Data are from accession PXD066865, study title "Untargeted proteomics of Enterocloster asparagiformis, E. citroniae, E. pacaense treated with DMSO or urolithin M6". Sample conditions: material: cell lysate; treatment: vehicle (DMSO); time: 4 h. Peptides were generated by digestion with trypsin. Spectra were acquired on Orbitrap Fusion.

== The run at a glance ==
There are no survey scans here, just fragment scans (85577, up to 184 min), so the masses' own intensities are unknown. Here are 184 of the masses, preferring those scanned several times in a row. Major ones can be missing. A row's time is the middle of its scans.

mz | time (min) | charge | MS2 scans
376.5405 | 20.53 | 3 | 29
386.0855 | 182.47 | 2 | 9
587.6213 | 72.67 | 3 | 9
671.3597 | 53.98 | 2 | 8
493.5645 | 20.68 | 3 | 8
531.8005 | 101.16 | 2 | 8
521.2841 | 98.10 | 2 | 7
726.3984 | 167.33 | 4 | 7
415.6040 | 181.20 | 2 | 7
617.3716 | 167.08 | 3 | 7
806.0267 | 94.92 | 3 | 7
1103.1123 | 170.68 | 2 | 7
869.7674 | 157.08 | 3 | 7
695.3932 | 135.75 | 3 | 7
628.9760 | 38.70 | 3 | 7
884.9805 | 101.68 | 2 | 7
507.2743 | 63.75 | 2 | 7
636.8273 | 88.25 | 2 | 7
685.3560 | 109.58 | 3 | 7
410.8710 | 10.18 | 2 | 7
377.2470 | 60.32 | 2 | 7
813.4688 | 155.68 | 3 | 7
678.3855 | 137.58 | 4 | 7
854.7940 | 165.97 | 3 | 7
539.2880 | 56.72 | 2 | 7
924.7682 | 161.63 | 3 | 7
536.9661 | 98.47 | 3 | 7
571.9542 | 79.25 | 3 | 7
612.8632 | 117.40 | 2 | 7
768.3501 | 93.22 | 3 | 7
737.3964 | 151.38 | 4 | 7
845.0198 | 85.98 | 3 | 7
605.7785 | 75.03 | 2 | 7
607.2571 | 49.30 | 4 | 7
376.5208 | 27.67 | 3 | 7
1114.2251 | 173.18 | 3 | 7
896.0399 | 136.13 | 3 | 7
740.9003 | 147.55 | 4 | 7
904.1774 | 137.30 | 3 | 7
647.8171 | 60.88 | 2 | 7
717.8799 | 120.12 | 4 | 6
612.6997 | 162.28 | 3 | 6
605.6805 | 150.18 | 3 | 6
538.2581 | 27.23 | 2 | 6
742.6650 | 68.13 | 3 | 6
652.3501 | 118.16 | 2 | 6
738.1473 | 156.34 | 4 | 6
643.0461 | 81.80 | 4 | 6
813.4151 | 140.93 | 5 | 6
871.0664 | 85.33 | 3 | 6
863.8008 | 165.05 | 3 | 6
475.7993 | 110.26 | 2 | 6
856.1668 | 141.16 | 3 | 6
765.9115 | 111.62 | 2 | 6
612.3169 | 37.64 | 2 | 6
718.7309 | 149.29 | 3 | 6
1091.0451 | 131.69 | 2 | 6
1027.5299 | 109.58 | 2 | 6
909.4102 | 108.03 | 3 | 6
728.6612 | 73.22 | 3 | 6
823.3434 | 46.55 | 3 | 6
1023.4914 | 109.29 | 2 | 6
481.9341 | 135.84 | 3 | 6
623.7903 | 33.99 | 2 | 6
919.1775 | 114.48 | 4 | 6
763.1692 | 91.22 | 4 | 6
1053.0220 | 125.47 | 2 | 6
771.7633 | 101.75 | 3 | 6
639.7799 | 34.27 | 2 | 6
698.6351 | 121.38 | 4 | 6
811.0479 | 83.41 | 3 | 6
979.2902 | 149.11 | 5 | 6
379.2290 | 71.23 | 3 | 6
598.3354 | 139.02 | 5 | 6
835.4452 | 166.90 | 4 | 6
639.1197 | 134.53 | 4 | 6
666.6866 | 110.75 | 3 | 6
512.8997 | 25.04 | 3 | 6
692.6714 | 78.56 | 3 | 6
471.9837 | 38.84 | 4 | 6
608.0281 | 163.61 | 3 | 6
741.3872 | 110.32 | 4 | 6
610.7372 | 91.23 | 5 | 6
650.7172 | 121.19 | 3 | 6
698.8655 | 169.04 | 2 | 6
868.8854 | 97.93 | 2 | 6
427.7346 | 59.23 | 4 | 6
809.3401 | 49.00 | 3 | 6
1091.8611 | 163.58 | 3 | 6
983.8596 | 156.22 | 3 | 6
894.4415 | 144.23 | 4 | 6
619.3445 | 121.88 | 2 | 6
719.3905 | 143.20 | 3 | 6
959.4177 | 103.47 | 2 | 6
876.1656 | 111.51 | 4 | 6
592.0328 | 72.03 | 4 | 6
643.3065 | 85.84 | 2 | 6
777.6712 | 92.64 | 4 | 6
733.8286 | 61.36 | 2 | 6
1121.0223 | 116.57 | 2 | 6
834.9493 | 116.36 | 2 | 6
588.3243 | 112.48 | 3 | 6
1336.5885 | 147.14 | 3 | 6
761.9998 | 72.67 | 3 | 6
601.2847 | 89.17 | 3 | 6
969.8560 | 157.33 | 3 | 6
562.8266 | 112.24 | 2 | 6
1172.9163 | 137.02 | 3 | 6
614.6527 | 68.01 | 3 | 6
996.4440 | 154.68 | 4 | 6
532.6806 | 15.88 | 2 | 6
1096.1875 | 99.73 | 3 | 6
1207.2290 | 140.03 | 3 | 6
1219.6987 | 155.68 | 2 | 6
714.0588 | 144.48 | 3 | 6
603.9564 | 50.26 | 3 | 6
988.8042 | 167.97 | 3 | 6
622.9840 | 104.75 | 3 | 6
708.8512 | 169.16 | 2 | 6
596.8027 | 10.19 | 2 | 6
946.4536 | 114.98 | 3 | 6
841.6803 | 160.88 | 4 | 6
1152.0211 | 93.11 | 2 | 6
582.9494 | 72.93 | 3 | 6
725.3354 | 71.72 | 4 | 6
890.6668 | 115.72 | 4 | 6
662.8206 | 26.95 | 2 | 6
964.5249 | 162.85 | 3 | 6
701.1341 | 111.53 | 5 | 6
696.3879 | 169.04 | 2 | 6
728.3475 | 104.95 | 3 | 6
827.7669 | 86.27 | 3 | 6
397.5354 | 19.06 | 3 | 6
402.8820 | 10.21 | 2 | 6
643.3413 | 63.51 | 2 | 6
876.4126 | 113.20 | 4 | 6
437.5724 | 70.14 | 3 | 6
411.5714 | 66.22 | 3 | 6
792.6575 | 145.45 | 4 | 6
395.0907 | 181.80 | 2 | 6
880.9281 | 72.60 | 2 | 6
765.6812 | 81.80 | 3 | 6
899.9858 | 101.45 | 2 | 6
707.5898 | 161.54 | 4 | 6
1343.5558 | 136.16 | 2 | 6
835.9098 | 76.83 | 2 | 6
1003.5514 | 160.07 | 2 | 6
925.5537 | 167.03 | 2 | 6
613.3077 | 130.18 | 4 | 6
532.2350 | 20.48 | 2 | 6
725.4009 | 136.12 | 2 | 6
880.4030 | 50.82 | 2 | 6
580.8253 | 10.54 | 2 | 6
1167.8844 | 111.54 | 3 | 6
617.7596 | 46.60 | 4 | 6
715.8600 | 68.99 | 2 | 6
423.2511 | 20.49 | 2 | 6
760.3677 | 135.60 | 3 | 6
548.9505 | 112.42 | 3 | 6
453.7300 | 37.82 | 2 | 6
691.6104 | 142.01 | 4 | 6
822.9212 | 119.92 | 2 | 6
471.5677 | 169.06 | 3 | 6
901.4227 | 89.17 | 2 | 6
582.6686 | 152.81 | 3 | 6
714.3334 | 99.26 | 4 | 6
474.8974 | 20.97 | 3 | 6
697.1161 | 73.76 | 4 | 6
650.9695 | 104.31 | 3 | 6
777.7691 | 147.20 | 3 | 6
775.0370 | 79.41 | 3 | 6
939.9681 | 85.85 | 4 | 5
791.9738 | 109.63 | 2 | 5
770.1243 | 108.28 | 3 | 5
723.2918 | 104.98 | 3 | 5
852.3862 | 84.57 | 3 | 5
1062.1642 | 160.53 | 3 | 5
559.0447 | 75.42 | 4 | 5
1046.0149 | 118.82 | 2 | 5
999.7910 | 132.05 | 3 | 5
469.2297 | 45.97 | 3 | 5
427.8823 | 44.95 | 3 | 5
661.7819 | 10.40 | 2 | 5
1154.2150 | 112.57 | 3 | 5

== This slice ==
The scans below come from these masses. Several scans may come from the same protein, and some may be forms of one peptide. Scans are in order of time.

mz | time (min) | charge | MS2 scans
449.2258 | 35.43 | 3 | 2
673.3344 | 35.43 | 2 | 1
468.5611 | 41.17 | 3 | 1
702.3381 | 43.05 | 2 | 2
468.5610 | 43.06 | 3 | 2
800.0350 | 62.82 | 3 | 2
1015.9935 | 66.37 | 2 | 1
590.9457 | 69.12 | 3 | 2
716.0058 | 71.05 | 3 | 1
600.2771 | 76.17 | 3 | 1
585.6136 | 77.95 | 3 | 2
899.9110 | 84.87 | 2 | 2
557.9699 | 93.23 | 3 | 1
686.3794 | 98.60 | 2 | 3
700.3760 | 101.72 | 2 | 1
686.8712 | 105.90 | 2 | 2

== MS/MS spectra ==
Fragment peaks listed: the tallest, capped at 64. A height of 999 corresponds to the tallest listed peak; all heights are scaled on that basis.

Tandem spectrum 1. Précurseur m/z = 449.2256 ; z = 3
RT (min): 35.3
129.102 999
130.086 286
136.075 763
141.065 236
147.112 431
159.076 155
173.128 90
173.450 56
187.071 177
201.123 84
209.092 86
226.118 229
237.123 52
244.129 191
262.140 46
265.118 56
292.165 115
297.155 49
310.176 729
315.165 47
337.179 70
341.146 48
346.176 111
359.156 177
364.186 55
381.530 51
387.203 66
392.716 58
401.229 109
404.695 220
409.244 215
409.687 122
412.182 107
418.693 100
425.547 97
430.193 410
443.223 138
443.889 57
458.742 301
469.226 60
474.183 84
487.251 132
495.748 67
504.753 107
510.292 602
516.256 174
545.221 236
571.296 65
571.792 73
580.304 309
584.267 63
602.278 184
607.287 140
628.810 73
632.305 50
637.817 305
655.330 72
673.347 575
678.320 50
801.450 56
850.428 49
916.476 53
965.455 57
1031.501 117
What it could be:
#1 ADKDDKYTVYK | 99%
From: Cell wall-binding repeat protein (CLOSTASPAR_06705, C0DBP8, [Clostridium] asparagiforme)
Labelled peaks:
  147.112 y1
  310.176 y2
  409.244 y3
  510.292 y4
  337.179 y5^2
  801.450 y6
  401.229 y6^2
  916.476 y7
  458.742 y7^2
  1031.501 y8
  516.256 y8^2
  580.304 y9^2
  387.203 y9^3
  637.817 y10^2
  425.547 y10^3
  187.071 b2
  315.165 b3
  430.193 b4
  545.221 b5
  418.693 b7^2
  129.102 y1-H2O
  130.086 y1-NH3
  292.165 y2-H2O
  392.716 y6-NH3^2
  571.296 y9-H2O^2
  571.792 y9-NH3^2
  628.810 y10-H2O^2
  297.155 b3-H2O
  412.182 b4-H2O
  409.687 b7-H2O^2
  159.076 a2
  443.223 p-H2O^3
  173.128 internal TV-CO
  201.123 internal TV
  237.123 internal YT-CO
  244.129 internal DK
  265.118 internal YT
  346.176 internal YTV-H2O
  359.156 internal DKD
  364.186 internal YTV
  474.183 internal DKDD
  487.251 internal KDDK
  136.075 imm Y

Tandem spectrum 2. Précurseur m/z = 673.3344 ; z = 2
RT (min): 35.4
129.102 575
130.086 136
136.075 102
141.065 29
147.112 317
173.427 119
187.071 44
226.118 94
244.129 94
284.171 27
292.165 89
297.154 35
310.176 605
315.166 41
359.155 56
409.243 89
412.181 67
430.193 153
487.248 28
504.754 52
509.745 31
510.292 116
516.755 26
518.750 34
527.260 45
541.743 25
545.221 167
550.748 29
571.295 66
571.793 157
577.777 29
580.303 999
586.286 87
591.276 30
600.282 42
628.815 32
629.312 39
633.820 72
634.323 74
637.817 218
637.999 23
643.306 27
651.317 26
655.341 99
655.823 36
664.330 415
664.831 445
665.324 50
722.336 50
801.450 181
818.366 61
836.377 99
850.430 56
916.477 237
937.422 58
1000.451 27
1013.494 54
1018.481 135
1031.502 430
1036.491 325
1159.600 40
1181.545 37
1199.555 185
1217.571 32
Same neutral mass as scan 1, at another charge and at about the same time. Recurring here: that scan's y2, y3, y4, y6, y7, y8, y9^2 and y10^2.
What it could be:
#1 ADKDDKYTVYK | 99%
From: Cell wall-binding repeat protein (CLOSTASPAR_06705, C0DBP8, [Clostridium] asparagiforme)
Labelled peaks:
  147.112 y1
  310.176 y2
  409.243 y3
  510.292 y4
  801.450 y6
  916.477 y7
  1031.502 y8
  1159.600 y9
  580.303 y9^2
  637.817 y10^2
  187.071 b2
  315.166 b3
  430.193 b4
  545.221 b5
  836.377 b7
  937.422 b8
  1036.491 b9
  518.750 b9^2
  1199.555 b10
  600.282 b10^2
  129.102 y1-H2O
  130.086 y1-NH3
  292.165 y2-H2O
  655.341 y5-H2O
  1013.494 y8-H2O
  571.295 y9-H2O^2
  571.793 y9-NH3^2
  628.815 y10-H2O^2
  297.154 b3-H2O
  412.181 b4-H2O
  818.366 b7-H2O
  1018.481 b9-H2O
  509.745 b9-H2O^2
  1181.545 b10-H2O
  591.276 b10-H2O^2
  664.330 p-H2O^2
  244.129 internal DK
  359.155 internal DKD
  487.248 internal KDDK
  136.075 imm Y
  629.312 y10-H2O^2+i
  664.831 p-H2O^2+i

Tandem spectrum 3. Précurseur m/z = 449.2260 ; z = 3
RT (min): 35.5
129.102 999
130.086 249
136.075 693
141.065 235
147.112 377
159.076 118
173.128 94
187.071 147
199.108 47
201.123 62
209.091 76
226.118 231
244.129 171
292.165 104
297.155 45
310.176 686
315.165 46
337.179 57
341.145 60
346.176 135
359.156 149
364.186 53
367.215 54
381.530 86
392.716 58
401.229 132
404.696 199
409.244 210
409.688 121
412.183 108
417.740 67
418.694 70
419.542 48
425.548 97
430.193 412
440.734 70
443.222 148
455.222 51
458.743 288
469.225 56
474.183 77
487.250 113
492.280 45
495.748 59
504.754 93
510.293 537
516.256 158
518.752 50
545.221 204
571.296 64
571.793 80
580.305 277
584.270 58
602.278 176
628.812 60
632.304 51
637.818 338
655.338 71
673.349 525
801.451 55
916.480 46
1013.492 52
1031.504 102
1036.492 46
The same precursor as scan 1 and at about the same time. Recurring here: scan 1's y6^2, y7, y7^2, y8, y8^2, y9^2, y10^2 and y10^3.
What it could be:
#1 ADKDDKYTVYK | 99%
From: Cell wall-binding repeat protein (CLOSTASPAR_06705, C0DBP8, [Clostridium] asparagiforme)
Labelled peaks:
  147.112 y1
  310.176 y2
  409.244 y3
  510.293 y4
  673.349 y5
  337.179 y5^2
  801.451 y6
  401.229 y6^2
  916.480 y7
  458.743 y7^2
  1031.504 y8
  516.256 y8^2
  580.305 y9^2
  637.818 y10^2
  425.548 y10^3
  187.071 b2
  315.165 b3
  430.193 b4
  545.221 b5
  418.694 b7^2
  1036.492 b9
  518.752 b9^2
  129.102 y1-H2O
  130.086 y1-NH3
  292.165 y2-H2O
  492.280 y4-H2O
  392.716 y6-NH3^2
  1013.492 y8-H2O
  571.296 y9-H2O^2
  571.793 y9-NH3^2
  628.812 y10-H2O^2
  297.155 b3-H2O
  412.183 b4-H2O
  409.688 b7-H2O^2
  159.076 a2
  443.222 p-H2O^3
  173.128 internal TV-CO
  201.123 internal TV
  244.129 internal DK
  346.176 internal YTV-H2O
  359.156 internal DKD
  364.186 internal YTV
  474.183 internal DKDD
  487.250 internal KDDK
  136.075 imm Y

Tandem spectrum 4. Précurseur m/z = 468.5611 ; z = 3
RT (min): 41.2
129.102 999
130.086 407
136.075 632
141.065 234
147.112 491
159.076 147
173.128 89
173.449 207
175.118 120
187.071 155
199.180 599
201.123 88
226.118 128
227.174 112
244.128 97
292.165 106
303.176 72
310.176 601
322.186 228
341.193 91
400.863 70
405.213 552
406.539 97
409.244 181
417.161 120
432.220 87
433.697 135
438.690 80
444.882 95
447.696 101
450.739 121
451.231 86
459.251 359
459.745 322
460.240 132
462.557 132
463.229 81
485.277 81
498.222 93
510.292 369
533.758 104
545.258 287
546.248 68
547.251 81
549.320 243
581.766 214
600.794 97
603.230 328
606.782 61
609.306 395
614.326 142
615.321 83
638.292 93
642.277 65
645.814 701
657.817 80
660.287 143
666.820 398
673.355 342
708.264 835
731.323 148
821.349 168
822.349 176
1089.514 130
What it could be: no confident match

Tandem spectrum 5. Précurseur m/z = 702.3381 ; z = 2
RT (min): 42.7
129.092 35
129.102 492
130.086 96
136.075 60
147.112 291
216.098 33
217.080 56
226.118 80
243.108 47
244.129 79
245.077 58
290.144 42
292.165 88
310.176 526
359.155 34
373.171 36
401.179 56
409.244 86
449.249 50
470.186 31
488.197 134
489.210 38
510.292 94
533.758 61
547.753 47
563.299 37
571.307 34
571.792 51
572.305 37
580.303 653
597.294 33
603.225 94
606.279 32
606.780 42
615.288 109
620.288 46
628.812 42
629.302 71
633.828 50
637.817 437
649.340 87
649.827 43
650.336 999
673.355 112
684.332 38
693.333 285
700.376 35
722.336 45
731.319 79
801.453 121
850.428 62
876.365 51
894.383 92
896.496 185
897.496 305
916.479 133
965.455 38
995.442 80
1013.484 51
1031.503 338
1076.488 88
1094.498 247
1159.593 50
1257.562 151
What it could be: none found

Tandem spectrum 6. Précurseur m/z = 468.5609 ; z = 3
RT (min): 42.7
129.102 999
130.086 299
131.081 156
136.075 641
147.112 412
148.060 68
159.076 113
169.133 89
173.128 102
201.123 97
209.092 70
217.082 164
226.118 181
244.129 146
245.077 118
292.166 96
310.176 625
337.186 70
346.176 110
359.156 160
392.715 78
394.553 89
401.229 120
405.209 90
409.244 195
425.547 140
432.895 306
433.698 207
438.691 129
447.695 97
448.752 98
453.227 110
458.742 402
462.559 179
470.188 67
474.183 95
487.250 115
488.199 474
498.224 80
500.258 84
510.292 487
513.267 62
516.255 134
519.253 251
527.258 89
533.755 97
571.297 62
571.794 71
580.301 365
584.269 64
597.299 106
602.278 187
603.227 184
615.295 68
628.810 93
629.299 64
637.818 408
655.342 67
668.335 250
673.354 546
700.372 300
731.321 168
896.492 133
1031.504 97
What it could be: no peptide assigned

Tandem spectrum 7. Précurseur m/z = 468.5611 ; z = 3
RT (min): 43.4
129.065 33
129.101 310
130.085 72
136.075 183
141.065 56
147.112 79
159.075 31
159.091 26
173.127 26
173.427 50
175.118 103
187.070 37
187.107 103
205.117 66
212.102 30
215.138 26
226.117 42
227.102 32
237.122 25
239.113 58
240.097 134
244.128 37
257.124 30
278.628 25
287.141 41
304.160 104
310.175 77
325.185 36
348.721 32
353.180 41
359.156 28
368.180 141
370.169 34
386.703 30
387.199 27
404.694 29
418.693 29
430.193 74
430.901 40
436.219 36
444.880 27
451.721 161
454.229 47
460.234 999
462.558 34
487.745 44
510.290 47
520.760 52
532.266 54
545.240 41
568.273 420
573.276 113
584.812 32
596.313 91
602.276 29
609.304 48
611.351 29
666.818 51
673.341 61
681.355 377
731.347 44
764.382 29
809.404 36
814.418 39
What it could be:
#1 ADKDDK[+58.0055]YTVYK | 35%
From: Cell wall-binding repeat protein (CLOSTASPAR_06705, C0DBP8, [Clostridium] asparagiforme), if the peptide is right
Labelled peaks:
  147.112 y1
  310.175 y2
  510.290 y4
  487.745 y7^2
  609.304 y9^2
  666.818 y10^2
  444.880 y10^3
  187.070 b2
  430.193 b4
  129.101 y1-H2O
  130.085 y1-NH3
  159.075 a2
  462.558 p-H2O^3
  136.075 imm Y

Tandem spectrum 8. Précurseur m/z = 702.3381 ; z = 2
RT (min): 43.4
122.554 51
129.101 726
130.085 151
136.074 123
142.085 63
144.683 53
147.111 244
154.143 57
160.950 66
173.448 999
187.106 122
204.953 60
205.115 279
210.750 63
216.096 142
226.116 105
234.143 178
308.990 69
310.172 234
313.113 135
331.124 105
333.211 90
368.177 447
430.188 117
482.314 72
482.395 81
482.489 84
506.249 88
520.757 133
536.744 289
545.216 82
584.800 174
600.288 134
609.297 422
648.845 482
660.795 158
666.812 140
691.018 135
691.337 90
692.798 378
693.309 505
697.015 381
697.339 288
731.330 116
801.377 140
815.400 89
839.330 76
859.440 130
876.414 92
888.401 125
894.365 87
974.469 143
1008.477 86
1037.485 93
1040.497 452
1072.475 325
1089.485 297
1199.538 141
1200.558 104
What it could be: no confident match

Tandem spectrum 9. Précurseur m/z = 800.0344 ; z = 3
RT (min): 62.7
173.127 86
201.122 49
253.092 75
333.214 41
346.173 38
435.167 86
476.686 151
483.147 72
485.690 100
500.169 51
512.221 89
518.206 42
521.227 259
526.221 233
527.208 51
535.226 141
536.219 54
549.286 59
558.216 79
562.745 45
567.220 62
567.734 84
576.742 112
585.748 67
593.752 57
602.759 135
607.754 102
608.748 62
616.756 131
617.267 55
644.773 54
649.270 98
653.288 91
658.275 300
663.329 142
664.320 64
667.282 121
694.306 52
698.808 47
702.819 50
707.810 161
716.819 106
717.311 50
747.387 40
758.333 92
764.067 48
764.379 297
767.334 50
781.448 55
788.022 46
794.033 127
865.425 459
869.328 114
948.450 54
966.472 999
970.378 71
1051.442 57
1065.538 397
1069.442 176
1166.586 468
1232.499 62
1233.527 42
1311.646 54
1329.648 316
What it could be:
#1 HDDDKEETVYTVTTTNTDSVK | 99%
From: Cell wall-binding repeat protein (CLOSTASPAR_06705, C0DBP8, [Clostridium] asparagiforme)
Labelled peaks:
  333.214 y3
  549.286 y5
  663.329 y6
  764.379 y7
  865.425 y8
  966.472 y9
  1065.538 y10
  1166.586 y11
  1329.648 y12
  253.092 b2
  483.147 b4
  869.328 b7
  435.167 b7^2
  970.378 b8
  485.690 b8^2
  1069.442 b9
  535.226 b9^2
  1232.499 b10
  616.756 b10^2
  667.282 b11^2
  716.819 b12^2
  767.334 b13^2
  948.450 y9-H2O
  1311.646 y12-H2O
  476.686 b8-H2O^2
  1051.442 b9-H2O
  526.221 b9-H2O^2
  607.754 b10-H2O^2
  658.275 b11-H2O^2
  707.810 b12-H2O^2
  758.333 b13-H2O^2
  794.033 p-H2O^3
  173.127 internal TV-CO
  201.122 internal TV

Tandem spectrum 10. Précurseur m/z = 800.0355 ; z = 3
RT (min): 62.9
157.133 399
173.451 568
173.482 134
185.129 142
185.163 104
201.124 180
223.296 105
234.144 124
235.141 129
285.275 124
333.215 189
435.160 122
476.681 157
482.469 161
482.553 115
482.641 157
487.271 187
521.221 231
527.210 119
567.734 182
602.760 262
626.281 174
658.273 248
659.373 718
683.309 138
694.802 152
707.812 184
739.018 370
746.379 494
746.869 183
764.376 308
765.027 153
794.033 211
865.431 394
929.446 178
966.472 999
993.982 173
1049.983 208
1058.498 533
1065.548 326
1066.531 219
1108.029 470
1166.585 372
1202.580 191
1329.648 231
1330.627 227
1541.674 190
Same precursor as scan 9 and at about the same time. The peaks in common include scan 9's b7^2, y3, y7, y8, y9, y10, y11 and y12.
What it could be:
#1 HDDDKEETVYTVTTTNTDSVK | 90%
From: Cell wall-binding repeat protein (CLOSTASPAR_06705, C0DBP8, [Clostridium] asparagiforme)
Labelled peaks:
  333.215 y3
  764.376 y7
  865.431 y8
  966.472 y9
  1065.548 y10
  1166.585 y11
  1329.648 y12
  435.160 b7^2
  746.379 y7-H2O
  476.681 b8-H2O^2
  658.273 b11-H2O^2
  707.812 b12-H2O^2
  794.033 p-H2O^3

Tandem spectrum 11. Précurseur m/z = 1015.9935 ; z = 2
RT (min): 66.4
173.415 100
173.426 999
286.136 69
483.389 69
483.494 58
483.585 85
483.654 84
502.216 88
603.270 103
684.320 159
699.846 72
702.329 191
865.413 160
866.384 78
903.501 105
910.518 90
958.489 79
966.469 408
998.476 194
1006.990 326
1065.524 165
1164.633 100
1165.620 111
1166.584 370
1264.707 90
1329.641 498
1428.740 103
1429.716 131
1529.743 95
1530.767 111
Compared with scan 9, the neutral mass is about 367.11 Da lighter. Shared peaks include scan 9's y8, y9, y11 and y12. Moved by the same mass: that scan's b7 to 502.216 (b4 here), b8 to 603.270 (b5 here), b9 to 702.329 (b6 here).
What it could be:
#1 DKEETVYTVTTTNTDSVK | 90%
From: Cell wall-binding repeat protein (CLOSTASPAR_06705, C0DBP8, [Clostridium] asparagiforme)
Labelled peaks:
  865.413 y8
  966.469 y9
  1166.584 y11
  1329.641 y12
  1428.740 y13
  1529.743 y14
  958.489 y17^2
  502.216 b4
  603.270 b5
  702.329 b6
  1065.524 b9
  684.320 b6-H2O
  1006.990 p-H2O^2

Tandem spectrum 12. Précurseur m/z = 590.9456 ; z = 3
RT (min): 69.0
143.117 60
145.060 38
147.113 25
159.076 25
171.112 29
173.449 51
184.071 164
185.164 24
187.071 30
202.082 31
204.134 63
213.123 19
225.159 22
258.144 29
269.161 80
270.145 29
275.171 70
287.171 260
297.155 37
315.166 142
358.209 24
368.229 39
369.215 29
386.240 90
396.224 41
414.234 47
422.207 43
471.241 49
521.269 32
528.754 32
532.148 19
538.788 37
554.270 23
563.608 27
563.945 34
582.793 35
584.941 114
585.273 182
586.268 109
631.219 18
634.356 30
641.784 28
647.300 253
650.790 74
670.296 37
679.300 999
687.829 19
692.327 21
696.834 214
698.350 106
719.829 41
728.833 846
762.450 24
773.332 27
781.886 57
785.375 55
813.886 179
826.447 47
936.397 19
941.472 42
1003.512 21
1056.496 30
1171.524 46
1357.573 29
What it could be:
#1 GSGLVGEDDDKLYM[+15.9949]AGK | 99%
From: Cell wall-binding repeat protein (CLOSTASPAR_06705, C0DBP8, [Clostridium] asparagiforme)
Labelled peaks:
  147.113 y1
  204.134 y2
  275.171 y3
  422.207 y4
  585.273 y5
  698.350 y6
  826.447 y7
  941.472 y8
  471.241 y8^2
  1056.496 y9
  528.754 y9^2
  1171.524 y10
  586.268 y10^2
  650.790 y11^2
  679.300 y12^2
  728.833 y13^2
  785.375 y14^2
  813.886 y15^2
  145.060 b2
  202.082 b3
  315.166 b4
  414.234 b5
  258.144 y3-NH3
  358.209 y4-CH4SO
  521.269 y5-CH4SO
  634.356 y6-CH4SO
  762.450 y7-CH4SO
  554.270 y10-CH4SO^2
  641.784 y11-H2O^2
  647.300 y12-CH4SO^2
  670.296 y12-H2O^2
  696.834 y13-CH4SO^2
  719.829 y13-H2O^2
  781.886 y15-CH4SO^2
  184.071 b3-H2O
  297.155 b4-H2O
  396.224 b5-H2O
  287.171 a4
  386.240 a5
  584.941 p-H2O^3
  143.117 internal GL-CO
  159.076 internal GE-CO
  171.112 internal GL
  187.071 internal GE

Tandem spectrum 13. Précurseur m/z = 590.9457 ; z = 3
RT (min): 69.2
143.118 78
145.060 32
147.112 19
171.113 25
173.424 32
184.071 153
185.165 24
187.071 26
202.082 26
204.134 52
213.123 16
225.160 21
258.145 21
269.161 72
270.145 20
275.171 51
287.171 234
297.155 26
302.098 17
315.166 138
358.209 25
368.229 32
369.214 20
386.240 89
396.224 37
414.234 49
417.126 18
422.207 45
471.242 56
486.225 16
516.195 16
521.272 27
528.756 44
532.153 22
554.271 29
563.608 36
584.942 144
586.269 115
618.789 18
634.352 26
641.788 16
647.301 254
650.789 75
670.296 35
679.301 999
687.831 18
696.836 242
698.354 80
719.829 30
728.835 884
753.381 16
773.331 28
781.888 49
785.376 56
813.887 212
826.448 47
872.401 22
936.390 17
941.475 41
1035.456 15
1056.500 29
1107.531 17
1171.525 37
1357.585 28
The same precursor as scan 12 and at about the same time. The peaks in common include that scan's y9^2, y10, y10^2, y11^2, y12^2, y13^2, y14^2 and y15^2.
What it could be:
#1 GSGLVGEDDDKLYM[+15.9949]AGK | 99%
From: Cell wall-binding repeat protein (CLOSTASPAR_06705, C0DBP8, [Clostridium] asparagiforme)
Labelled peaks:
  147.112 y1
  204.134 y2
  275.171 y3
  422.207 y4
  698.354 y6
  826.448 y7
  941.475 y8
  471.242 y8^2
  1056.500 y9
  528.756 y9^2
  1171.525 y10
  586.269 y10^2
  650.789 y11^2
  1357.585 y12
  679.301 y12^2
  728.835 y13^2
  785.376 y14^2
  813.887 y15^2
  145.060 b2
  202.082 b3
  315.166 b4
  414.234 b5
  258.145 y3-NH3
  358.209 y4-CH4SO
  521.272 y5-CH4SO
  634.352 y6-CH4SO
  1107.531 y10-CH4SO
  554.271 y10-CH4SO^2
  618.789 y11-CH4SO^2
  641.788 y11-H2O^2
  647.301 y12-CH4SO^2
  670.296 y12-H2O^2
  696.836 y13-CH4SO^2
  719.829 y13-H2O^2
  753.381 y14-CH4SO^2
  781.888 y15-CH4SO^2
  184.071 b3-H2O
  297.155 b4-H2O
  396.224 b5-H2O
  287.171 a4
  386.240 a5
  584.942 p-H2O^3
  143.118 internal GL-CO
  171.113 internal GL
  187.071 internal GE
  302.098 internal GED
  417.126 internal GEDD

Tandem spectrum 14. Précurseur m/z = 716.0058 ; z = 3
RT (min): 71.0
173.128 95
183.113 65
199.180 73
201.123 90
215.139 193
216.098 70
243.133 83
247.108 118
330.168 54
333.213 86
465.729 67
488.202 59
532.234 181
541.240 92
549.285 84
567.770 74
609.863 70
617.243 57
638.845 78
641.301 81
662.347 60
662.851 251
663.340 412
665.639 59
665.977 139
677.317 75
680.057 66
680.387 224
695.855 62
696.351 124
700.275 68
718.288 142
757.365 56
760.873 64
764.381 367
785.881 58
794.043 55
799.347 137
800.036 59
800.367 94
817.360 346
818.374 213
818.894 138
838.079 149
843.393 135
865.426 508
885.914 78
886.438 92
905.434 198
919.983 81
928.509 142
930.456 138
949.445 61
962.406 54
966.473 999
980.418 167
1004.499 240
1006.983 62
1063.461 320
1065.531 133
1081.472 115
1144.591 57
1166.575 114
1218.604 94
Compared with scan 11, the neutral mass is about 115.02 Da heavier. Shared peaks include that scan's y8, y9 and y11. Moved by the same mass: that scan's b4 to 617.243 (b5 here), b5 to 718.288 (b6 here), b6 to 817.360 (b7 here).
What it could be:
#1 DDKEETVYTVTTTNTDSVK | 99%
From: Cell wall-binding repeat protein (CLOSTASPAR_06705, C0DBP8, [Clostridium] asparagiforme)
Labelled peaks:
  333.213 y3
  549.285 y5
  663.340 y6
  764.381 y7
  865.426 y8
  966.473 y9
  1065.531 y10
  1166.575 y11
  488.202 b4
  617.243 b5
  718.288 b6
  817.360 b7
  980.418 b8
  1081.472 b9
  541.240 b9^2
  641.301 b11^2
  949.445 y9-NH3
  885.914 y16-NH3^2
  1006.983 y18-H2O^2
  700.275 b6-H2O
  799.347 b7-H2O
  962.406 b8-H2O
  1063.461 b9-H2O
  532.234 b9-H2O^2
  173.128 internal TV-CO
  183.113 internal TV-H2O
  201.123 internal TV
  216.098 internal TN
  330.168 internal ETV

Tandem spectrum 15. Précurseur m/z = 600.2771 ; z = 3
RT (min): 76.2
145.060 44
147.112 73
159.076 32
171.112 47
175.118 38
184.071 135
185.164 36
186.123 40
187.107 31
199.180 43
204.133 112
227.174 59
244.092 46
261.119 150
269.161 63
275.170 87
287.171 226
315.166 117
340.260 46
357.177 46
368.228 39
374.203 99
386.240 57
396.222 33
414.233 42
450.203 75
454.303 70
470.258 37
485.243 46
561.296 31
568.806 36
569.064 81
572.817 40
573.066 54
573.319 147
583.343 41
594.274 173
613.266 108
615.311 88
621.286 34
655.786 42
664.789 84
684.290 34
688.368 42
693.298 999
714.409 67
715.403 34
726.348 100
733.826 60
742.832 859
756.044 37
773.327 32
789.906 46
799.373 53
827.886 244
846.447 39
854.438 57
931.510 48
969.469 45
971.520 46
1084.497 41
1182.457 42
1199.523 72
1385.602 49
What it could be: unidentified

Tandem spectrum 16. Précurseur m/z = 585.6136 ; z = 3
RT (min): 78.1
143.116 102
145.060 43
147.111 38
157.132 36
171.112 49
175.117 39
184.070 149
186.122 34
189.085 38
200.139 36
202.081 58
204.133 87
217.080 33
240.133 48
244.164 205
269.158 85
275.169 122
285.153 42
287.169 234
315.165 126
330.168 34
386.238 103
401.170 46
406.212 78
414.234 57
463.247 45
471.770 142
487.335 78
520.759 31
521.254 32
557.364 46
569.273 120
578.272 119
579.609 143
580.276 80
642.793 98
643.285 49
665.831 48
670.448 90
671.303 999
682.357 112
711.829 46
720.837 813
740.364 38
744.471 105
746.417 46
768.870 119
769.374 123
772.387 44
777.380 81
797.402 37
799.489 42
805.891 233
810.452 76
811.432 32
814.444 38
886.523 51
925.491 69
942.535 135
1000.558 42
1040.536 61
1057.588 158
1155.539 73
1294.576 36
Compared with scan 12, the neutral mass is about 16.00 Da lighter. Shared peaks include that scan's b2, b3, b4, b5, y1, y2 and y3. Moved by the same mass: scan 12's y4 to 406.212, y5 to 569.273, y6 to 682.357, y7 to 810.452, y8 to 925.491.
What it could be:
#1 GSGLVGEDDDKLYMAGK | 99%
From: Cell wall-binding repeat protein (CLOSTASPAR_06705, C0DBP8, [Clostridium] asparagiforme)
Labelled peaks:
  147.111 y1
  204.133 y2
  275.169 y3
  406.212 y4
  569.273 y5
  682.357 y6
  810.452 y7
  925.491 y8
  463.247 y8^2
  520.759 y9^2
  1155.539 y10
  578.272 y10^2
  642.793 y11^2
  671.303 y12^2
  720.837 y13^2
  777.380 y14^2
  805.891 y15^2
  145.060 b2
  202.081 b3
  315.165 b4
  414.234 b5
  186.122 y2-H2O
  711.829 y13-H2O^2
  768.870 y14-NH3^2
  184.070 b3-H2O
  287.169 a4
  386.238 a5
  579.609 p-H2O^3
  143.116 internal GL-CO
  171.112 internal GL
  401.170 internal VGED
  769.374 y14-NH3^2+i

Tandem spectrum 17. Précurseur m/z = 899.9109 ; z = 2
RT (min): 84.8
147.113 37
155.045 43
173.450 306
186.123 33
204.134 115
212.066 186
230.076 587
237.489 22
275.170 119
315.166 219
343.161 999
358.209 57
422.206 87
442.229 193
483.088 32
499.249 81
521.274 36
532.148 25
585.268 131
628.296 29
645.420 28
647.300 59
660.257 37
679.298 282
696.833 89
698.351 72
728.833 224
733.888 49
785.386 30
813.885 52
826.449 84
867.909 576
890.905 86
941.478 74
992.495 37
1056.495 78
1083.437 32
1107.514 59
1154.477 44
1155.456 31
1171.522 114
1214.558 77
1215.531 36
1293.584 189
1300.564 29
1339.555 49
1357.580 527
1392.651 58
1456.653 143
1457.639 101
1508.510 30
Against scan 13, this peptide measures about 27.99 Da heavier. Shared peaks include scan 13's y7, y8, y9, y10, y12, y12^2, y13^2 and y15^2. Shifted by that mass: scan 13's b3 to 230.076, b4 to 343.161, b5 to 442.229.
What it could be:
#1 [+27.9949]-GSGLVGEDDDKLYM[+15.9949]AGK | 85%
From: Cell wall-binding repeat protein (CLOSTASPAR_06705, C0DBP8, [Clostridium] asparagiforme)
Labelled peaks:
  147.113 y1
  204.134 y2
  275.170 y3
  422.206 y4
  585.268 y5
  698.351 y6
  826.449 y7
  941.478 y8
  1056.495 y9
  1171.522 y10
  1300.564 y11
  1357.580 y12
  679.298 y12^2
  1456.653 y13
  728.833 y13^2
  813.885 y15^2
  230.076 b3
  343.161 b4
  442.229 b5
  499.249 b6
  628.296 b7
  1214.558 b12
  186.123 y2-H2O
  358.209 y4-CH4SO
  992.495 y9-CH4SO
  1293.584 y12-CH4SO
  647.300 y12-CH4SO^2
  1392.651 y13-CH4SO
  696.833 y13-CH4SO^2
  155.045 b2-H2O
  212.066 b3-H2O
  315.166 a4
  867.909 p-CH4SO^2
  890.905 p-H2O^2

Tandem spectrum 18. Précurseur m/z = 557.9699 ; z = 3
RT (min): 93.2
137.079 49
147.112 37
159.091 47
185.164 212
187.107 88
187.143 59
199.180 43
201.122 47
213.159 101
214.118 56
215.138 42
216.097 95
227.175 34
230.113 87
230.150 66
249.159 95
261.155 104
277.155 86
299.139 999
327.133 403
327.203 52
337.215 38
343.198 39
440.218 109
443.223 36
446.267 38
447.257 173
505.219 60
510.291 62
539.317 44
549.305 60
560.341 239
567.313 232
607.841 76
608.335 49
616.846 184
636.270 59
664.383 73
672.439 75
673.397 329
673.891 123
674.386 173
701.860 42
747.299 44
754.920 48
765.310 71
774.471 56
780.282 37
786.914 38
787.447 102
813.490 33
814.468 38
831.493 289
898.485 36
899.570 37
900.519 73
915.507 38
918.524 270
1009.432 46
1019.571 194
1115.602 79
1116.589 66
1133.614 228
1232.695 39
What it could be:
#1 YYLVNTSGTILK[+58.0055]NK | 75%
From: Cell wall-binding repeat protein (CLOSTASPAR_06705, C0DBP8, [Clostridium] asparagiforme), if the peptide is right
Labelled peaks:
  147.112 y1
  261.155 y2
  447.257 y3
  560.341 y4
  337.215 y5^2
  774.471 y6
  831.493 y7
  918.524 y8
  1019.571 y9
  510.291 y9^2
  1133.614 y10
  567.313 y10^2
  616.846 y11^2
  754.920 y13^2
  327.133 b2
  440.218 b3
  813.490 y7-H2O
  814.468 y7-NH3
  900.519 y8-H2O
  1115.602 y10-H2O
  1116.589 y10-NH3
  607.841 y11-H2O^2
  608.335 y11-NH3^2
  664.383 y12-H2O^2
  299.139 a2
  185.164 internal LV-CO
  187.143 internal TI-CO
  199.180 internal IL-CO
  213.159 internal LV
  214.118 internal VN
  215.138 internal TI
  216.097 internal NT
  227.175 internal IL
  249.159 internal YL-CO
  277.155 internal YL
  327.203 internal LVN

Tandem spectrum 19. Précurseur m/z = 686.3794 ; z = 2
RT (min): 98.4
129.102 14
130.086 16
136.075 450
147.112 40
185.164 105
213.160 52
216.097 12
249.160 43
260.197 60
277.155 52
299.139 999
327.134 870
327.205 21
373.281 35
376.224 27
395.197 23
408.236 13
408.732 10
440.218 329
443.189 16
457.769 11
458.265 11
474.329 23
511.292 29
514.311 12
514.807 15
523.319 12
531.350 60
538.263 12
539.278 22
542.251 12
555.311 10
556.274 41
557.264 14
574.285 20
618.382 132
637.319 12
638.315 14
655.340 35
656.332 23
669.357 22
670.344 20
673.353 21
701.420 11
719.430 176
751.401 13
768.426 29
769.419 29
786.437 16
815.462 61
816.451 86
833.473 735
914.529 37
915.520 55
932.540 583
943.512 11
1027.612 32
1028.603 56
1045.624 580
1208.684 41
What it could be:
#1 YYLVNTSGTILK | 99%
From: Cell wall-binding repeat protein (CLOSTASPAR_06705, C0DBP8, [Clostridium] asparagiforme)
Labelled peaks:
  147.112 y1
  260.197 y2
  373.281 y3
  474.329 y4
  531.350 y5
  618.382 y6
  719.430 y7
  833.473 y8
  932.540 y9
  1045.624 y10
  523.319 y10^2
  1208.684 y11
  327.134 b2
  440.218 b3
  129.102 y1-H2O
  130.086 y1-NH3
  701.420 y7-H2O
  815.462 y8-H2O
  816.451 y8-NH3
  408.236 y8-H2O^2
  914.529 y9-H2O
  915.520 y9-NH3
  457.769 y9-H2O^2
  458.265 y9-NH3^2
  1027.612 y10-H2O
  1028.603 y10-NH3
  514.311 y10-H2O^2
  514.807 y10-NH3^2
  299.139 a2
  185.164 internal LV-CO
  213.160 internal LV
  216.097 internal NT
  249.160 internal YL-CO
  277.155 internal YL
  327.205 internal LVN
  376.224 internal YLV
  136.075 imm Y

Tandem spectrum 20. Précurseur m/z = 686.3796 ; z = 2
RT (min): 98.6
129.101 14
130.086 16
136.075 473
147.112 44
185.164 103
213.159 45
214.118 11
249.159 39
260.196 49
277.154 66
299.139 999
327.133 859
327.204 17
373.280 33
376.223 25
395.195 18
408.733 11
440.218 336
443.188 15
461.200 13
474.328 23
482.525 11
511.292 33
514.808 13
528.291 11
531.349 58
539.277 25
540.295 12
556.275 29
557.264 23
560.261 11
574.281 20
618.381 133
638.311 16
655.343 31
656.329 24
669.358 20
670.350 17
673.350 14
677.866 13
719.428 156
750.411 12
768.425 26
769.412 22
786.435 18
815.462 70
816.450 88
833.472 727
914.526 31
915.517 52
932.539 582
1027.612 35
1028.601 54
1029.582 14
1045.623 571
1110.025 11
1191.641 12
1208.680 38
Same precursor as scan 19 and at about the same time. Shared peaks include that scan's y4, y5, y6, y7, y8, y9, y10 and y11.
What it could be:
#1 YYLVNTSGTILK | 99%
From: Cell wall-binding repeat protein (CLOSTASPAR_06705, C0DBP8, [Clostridium] asparagiforme)
Labelled peaks:
  147.112 y1
  260.196 y2
  373.280 y3
  474.328 y4
  531.349 y5
  618.381 y6
  719.428 y7
  833.472 y8
  932.539 y9
  1045.623 y10
  1208.680 y11
  327.133 b2
  440.218 b3
  129.101 y1-H2O
  130.086 y1-NH3
  815.462 y8-H2O
  816.450 y8-NH3
  914.526 y9-H2O
  915.517 y9-NH3
  1027.612 y10-H2O
  1028.601 y10-NH3
  299.139 a2
  677.866 p-NH3^2
  185.164 internal LV-CO
  213.159 internal LV
  214.118 internal VN
  249.159 internal YL-CO
  277.154 internal YL
  327.204 internal LVN
  376.223 internal YLV
  136.075 imm Y

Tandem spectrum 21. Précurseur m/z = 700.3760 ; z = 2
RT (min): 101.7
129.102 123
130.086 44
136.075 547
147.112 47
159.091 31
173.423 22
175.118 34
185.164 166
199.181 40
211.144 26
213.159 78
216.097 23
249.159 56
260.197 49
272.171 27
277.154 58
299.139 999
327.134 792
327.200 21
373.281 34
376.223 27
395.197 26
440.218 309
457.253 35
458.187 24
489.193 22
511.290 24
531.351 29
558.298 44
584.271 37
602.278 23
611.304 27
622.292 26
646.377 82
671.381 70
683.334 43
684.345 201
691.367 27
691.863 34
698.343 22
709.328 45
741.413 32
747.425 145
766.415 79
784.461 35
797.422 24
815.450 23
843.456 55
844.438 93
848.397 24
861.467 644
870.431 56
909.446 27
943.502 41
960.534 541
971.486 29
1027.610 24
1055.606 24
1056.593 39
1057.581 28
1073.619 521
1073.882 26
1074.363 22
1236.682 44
Compared with scan 20, the neutral mass is about 27.99 Da heavier. Shared peaks include scan 20's b2, b3, y1, y2, y3 and y5. Shifted by that mass: scan 20's y6 to 646.377, y7 to 747.425, y8 to 861.467, y9 to 960.534, y10 to 1073.619.
What it could be:
#1 YYLVNTS[+27.9949]GTILK | 90%
From: Cell wall-binding repeat protein (CLOSTASPAR_06705, C0DBP8, [Clostridium] asparagiforme)
Labelled peaks:
  147.112 y1
  260.197 y2
  373.281 y3
  531.351 y5
  646.377 y6
  747.425 y7
  861.467 y8
  960.534 y9
  1073.619 y10
  1236.682 y11
  327.134 b2
  440.218 b3
  129.102 y1-H2O
  130.086 y1-NH3
  843.456 y8-H2O
  844.438 y8-NH3
  943.502 y9-NH3
  1055.606 y10-H2O
  1056.593 y10-NH3
  299.139 a2
  691.367 p-H2O^2
  691.863 p-NH3^2
  185.164 internal LV-CO
  213.159 internal LV
  216.097 internal NT
  249.159 internal YL-CO
  277.154 internal YL
  376.223 internal YLV
  136.075 imm Y

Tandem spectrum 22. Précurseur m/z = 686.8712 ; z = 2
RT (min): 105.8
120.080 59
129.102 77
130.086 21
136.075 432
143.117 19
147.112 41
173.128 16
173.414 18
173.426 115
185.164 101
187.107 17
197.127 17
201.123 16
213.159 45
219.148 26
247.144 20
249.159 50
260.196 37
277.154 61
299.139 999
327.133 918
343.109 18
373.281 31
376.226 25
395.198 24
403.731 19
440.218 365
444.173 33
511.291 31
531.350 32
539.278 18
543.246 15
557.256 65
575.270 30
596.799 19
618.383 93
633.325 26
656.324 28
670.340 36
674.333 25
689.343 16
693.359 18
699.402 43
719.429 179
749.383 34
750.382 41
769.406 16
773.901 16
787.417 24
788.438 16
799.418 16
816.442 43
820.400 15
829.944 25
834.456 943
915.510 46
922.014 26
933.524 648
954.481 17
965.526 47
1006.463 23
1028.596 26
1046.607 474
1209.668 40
Against scan 20, this peptide measures about 0.98 Da heavier. Recurring here: scan 20's b2, b3, y1, y2, y3, y5, y6 and y7. Moved by the same mass: scan 20's y8 to 834.456, y9 to 933.524, y10 to 1046.607, y11 to 1209.668.
What it could be:
#1 YYLVN[+0.9840]TSGTILK | 99%
From: Cell wall-binding repeat protein (CLOSTASPAR_06705, C0DBP8, [Clostridium] asparagiforme)
Labelled peaks:
  147.112 y1
  260.196 y2
  373.281 y3
  531.350 y5
  618.383 y6
  719.429 y7
  834.456 y8
  933.524 y9
  1046.607 y10
  1209.668 y11
  327.133 b2
  440.218 b3
  129.102 y1-H2O
  130.086 y1-NH3
  816.442 y8-H2O
  915.510 y9-H2O
  1028.596 y10-H2O
  299.139 a2
  185.164 internal LV-CO
  213.159 internal LV
  249.159 internal YL-CO
  277.154 internal YL
  376.226 internal YLV
  136.075 imm Y

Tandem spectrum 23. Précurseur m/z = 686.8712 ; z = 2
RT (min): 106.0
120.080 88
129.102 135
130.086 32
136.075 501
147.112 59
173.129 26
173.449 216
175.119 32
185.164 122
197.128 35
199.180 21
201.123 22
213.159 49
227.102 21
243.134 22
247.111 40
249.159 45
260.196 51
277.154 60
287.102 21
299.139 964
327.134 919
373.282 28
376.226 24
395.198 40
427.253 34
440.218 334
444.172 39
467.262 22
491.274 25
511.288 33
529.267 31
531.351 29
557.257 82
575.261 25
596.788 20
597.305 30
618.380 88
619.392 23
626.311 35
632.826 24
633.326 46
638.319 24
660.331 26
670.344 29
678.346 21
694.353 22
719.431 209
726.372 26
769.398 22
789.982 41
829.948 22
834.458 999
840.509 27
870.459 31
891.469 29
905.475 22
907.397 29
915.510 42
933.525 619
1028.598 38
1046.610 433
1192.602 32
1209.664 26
The same precursor as scan 22 and at about the same time. Shared peaks include that scan's y3, y5, y6, y7, y8, y9, y10 and y11.
What it could be:
#1 YYLVN[+0.9840]TSGTILK | 99%
From: Cell wall-binding repeat protein (CLOSTASPAR_06705, C0DBP8, [Clostridium] asparagiforme)
Labelled peaks:
  147.112 y1
  260.196 y2
  373.282 y3
  531.351 y5
  618.380 y6
  719.431 y7
  834.458 y8
  933.525 y9
  467.262 y9^2
  1046.610 y10
  1209.664 y11
  327.134 b2
  440.218 b3
  129.102 y1-H2O
  130.086 y1-NH3
  915.510 y9-H2O
  1028.598 y10-H2O
  299.139 a2
  185.164 internal LV-CO
  213.159 internal LV
  249.159 internal YL-CO
  277.154 internal YL
  376.226 internal YLV
  136.075 imm Y

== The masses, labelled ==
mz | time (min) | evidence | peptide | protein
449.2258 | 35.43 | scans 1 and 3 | ADKDDKYTVYK | Cell wall-binding repeat protein (C0DBP8)
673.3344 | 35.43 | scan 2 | ADKDDKYTVYK | Cell wall-binding repeat protein (C0DBP8)
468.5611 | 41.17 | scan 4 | no label | -
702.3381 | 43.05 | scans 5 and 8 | no label | -
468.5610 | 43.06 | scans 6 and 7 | ADKDDK[+58.0055]YTVYK (only a guess) | Cell wall-binding repeat protein (C0DBP8), if the peptide is right
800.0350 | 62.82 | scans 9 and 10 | HDDDKEETVYTVTTTNTDSVK | Cell wall-binding repeat protein (C0DBP8)
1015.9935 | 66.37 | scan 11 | DKEETVYTVTTTNTDSVK | Cell wall-binding repeat protein (C0DBP8)
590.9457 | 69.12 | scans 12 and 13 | GSGLVGEDDDKLYM[+15.9949]AGK | Cell wall-binding repeat protein (C0DBP8)
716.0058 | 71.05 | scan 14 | DDKEETVYTVTTTNTDSVK | Cell wall-binding repeat protein (C0DBP8)
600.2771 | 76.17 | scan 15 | no label | -
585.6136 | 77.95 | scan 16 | GSGLVGEDDDKLYMAGK | Cell wall-binding repeat protein (C0DBP8)
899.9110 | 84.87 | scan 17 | [+27.9949]-GSGLVGEDDDKLYM[+15.9949]AGK | Cell wall-binding repeat protein (C0DBP8)
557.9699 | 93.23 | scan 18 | YYLVNTSGTILK[+58.0055]NK (uncertain) | Cell wall-binding repeat protein (C0DBP8), if the peptide is right
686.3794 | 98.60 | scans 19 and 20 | YYLVNTSGTILK | Cell wall-binding repeat protein (C0DBP8)
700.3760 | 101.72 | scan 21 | YYLVNTS[+27.9949]GTILK | Cell wall-binding repeat protein (C0DBP8)
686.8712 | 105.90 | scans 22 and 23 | YYLVN[+0.9840]TSGTILK | Cell wall-binding repeat protein (C0DBP8)

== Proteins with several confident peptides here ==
- Scans 1, 2, 3, 9, 10, 11, 12, 13, 14, 16, 17, 19, 20, 21, 22 and 23: 6 peptides of Cell wall-binding repeat protein (CLOSTASPAR_06705, C0DBP8, [Clostridium] asparagiforme). These scans cover residues 386-402, 406-416 and 442-474 of its 501 residues. Scans 7 and 18 may belong here too.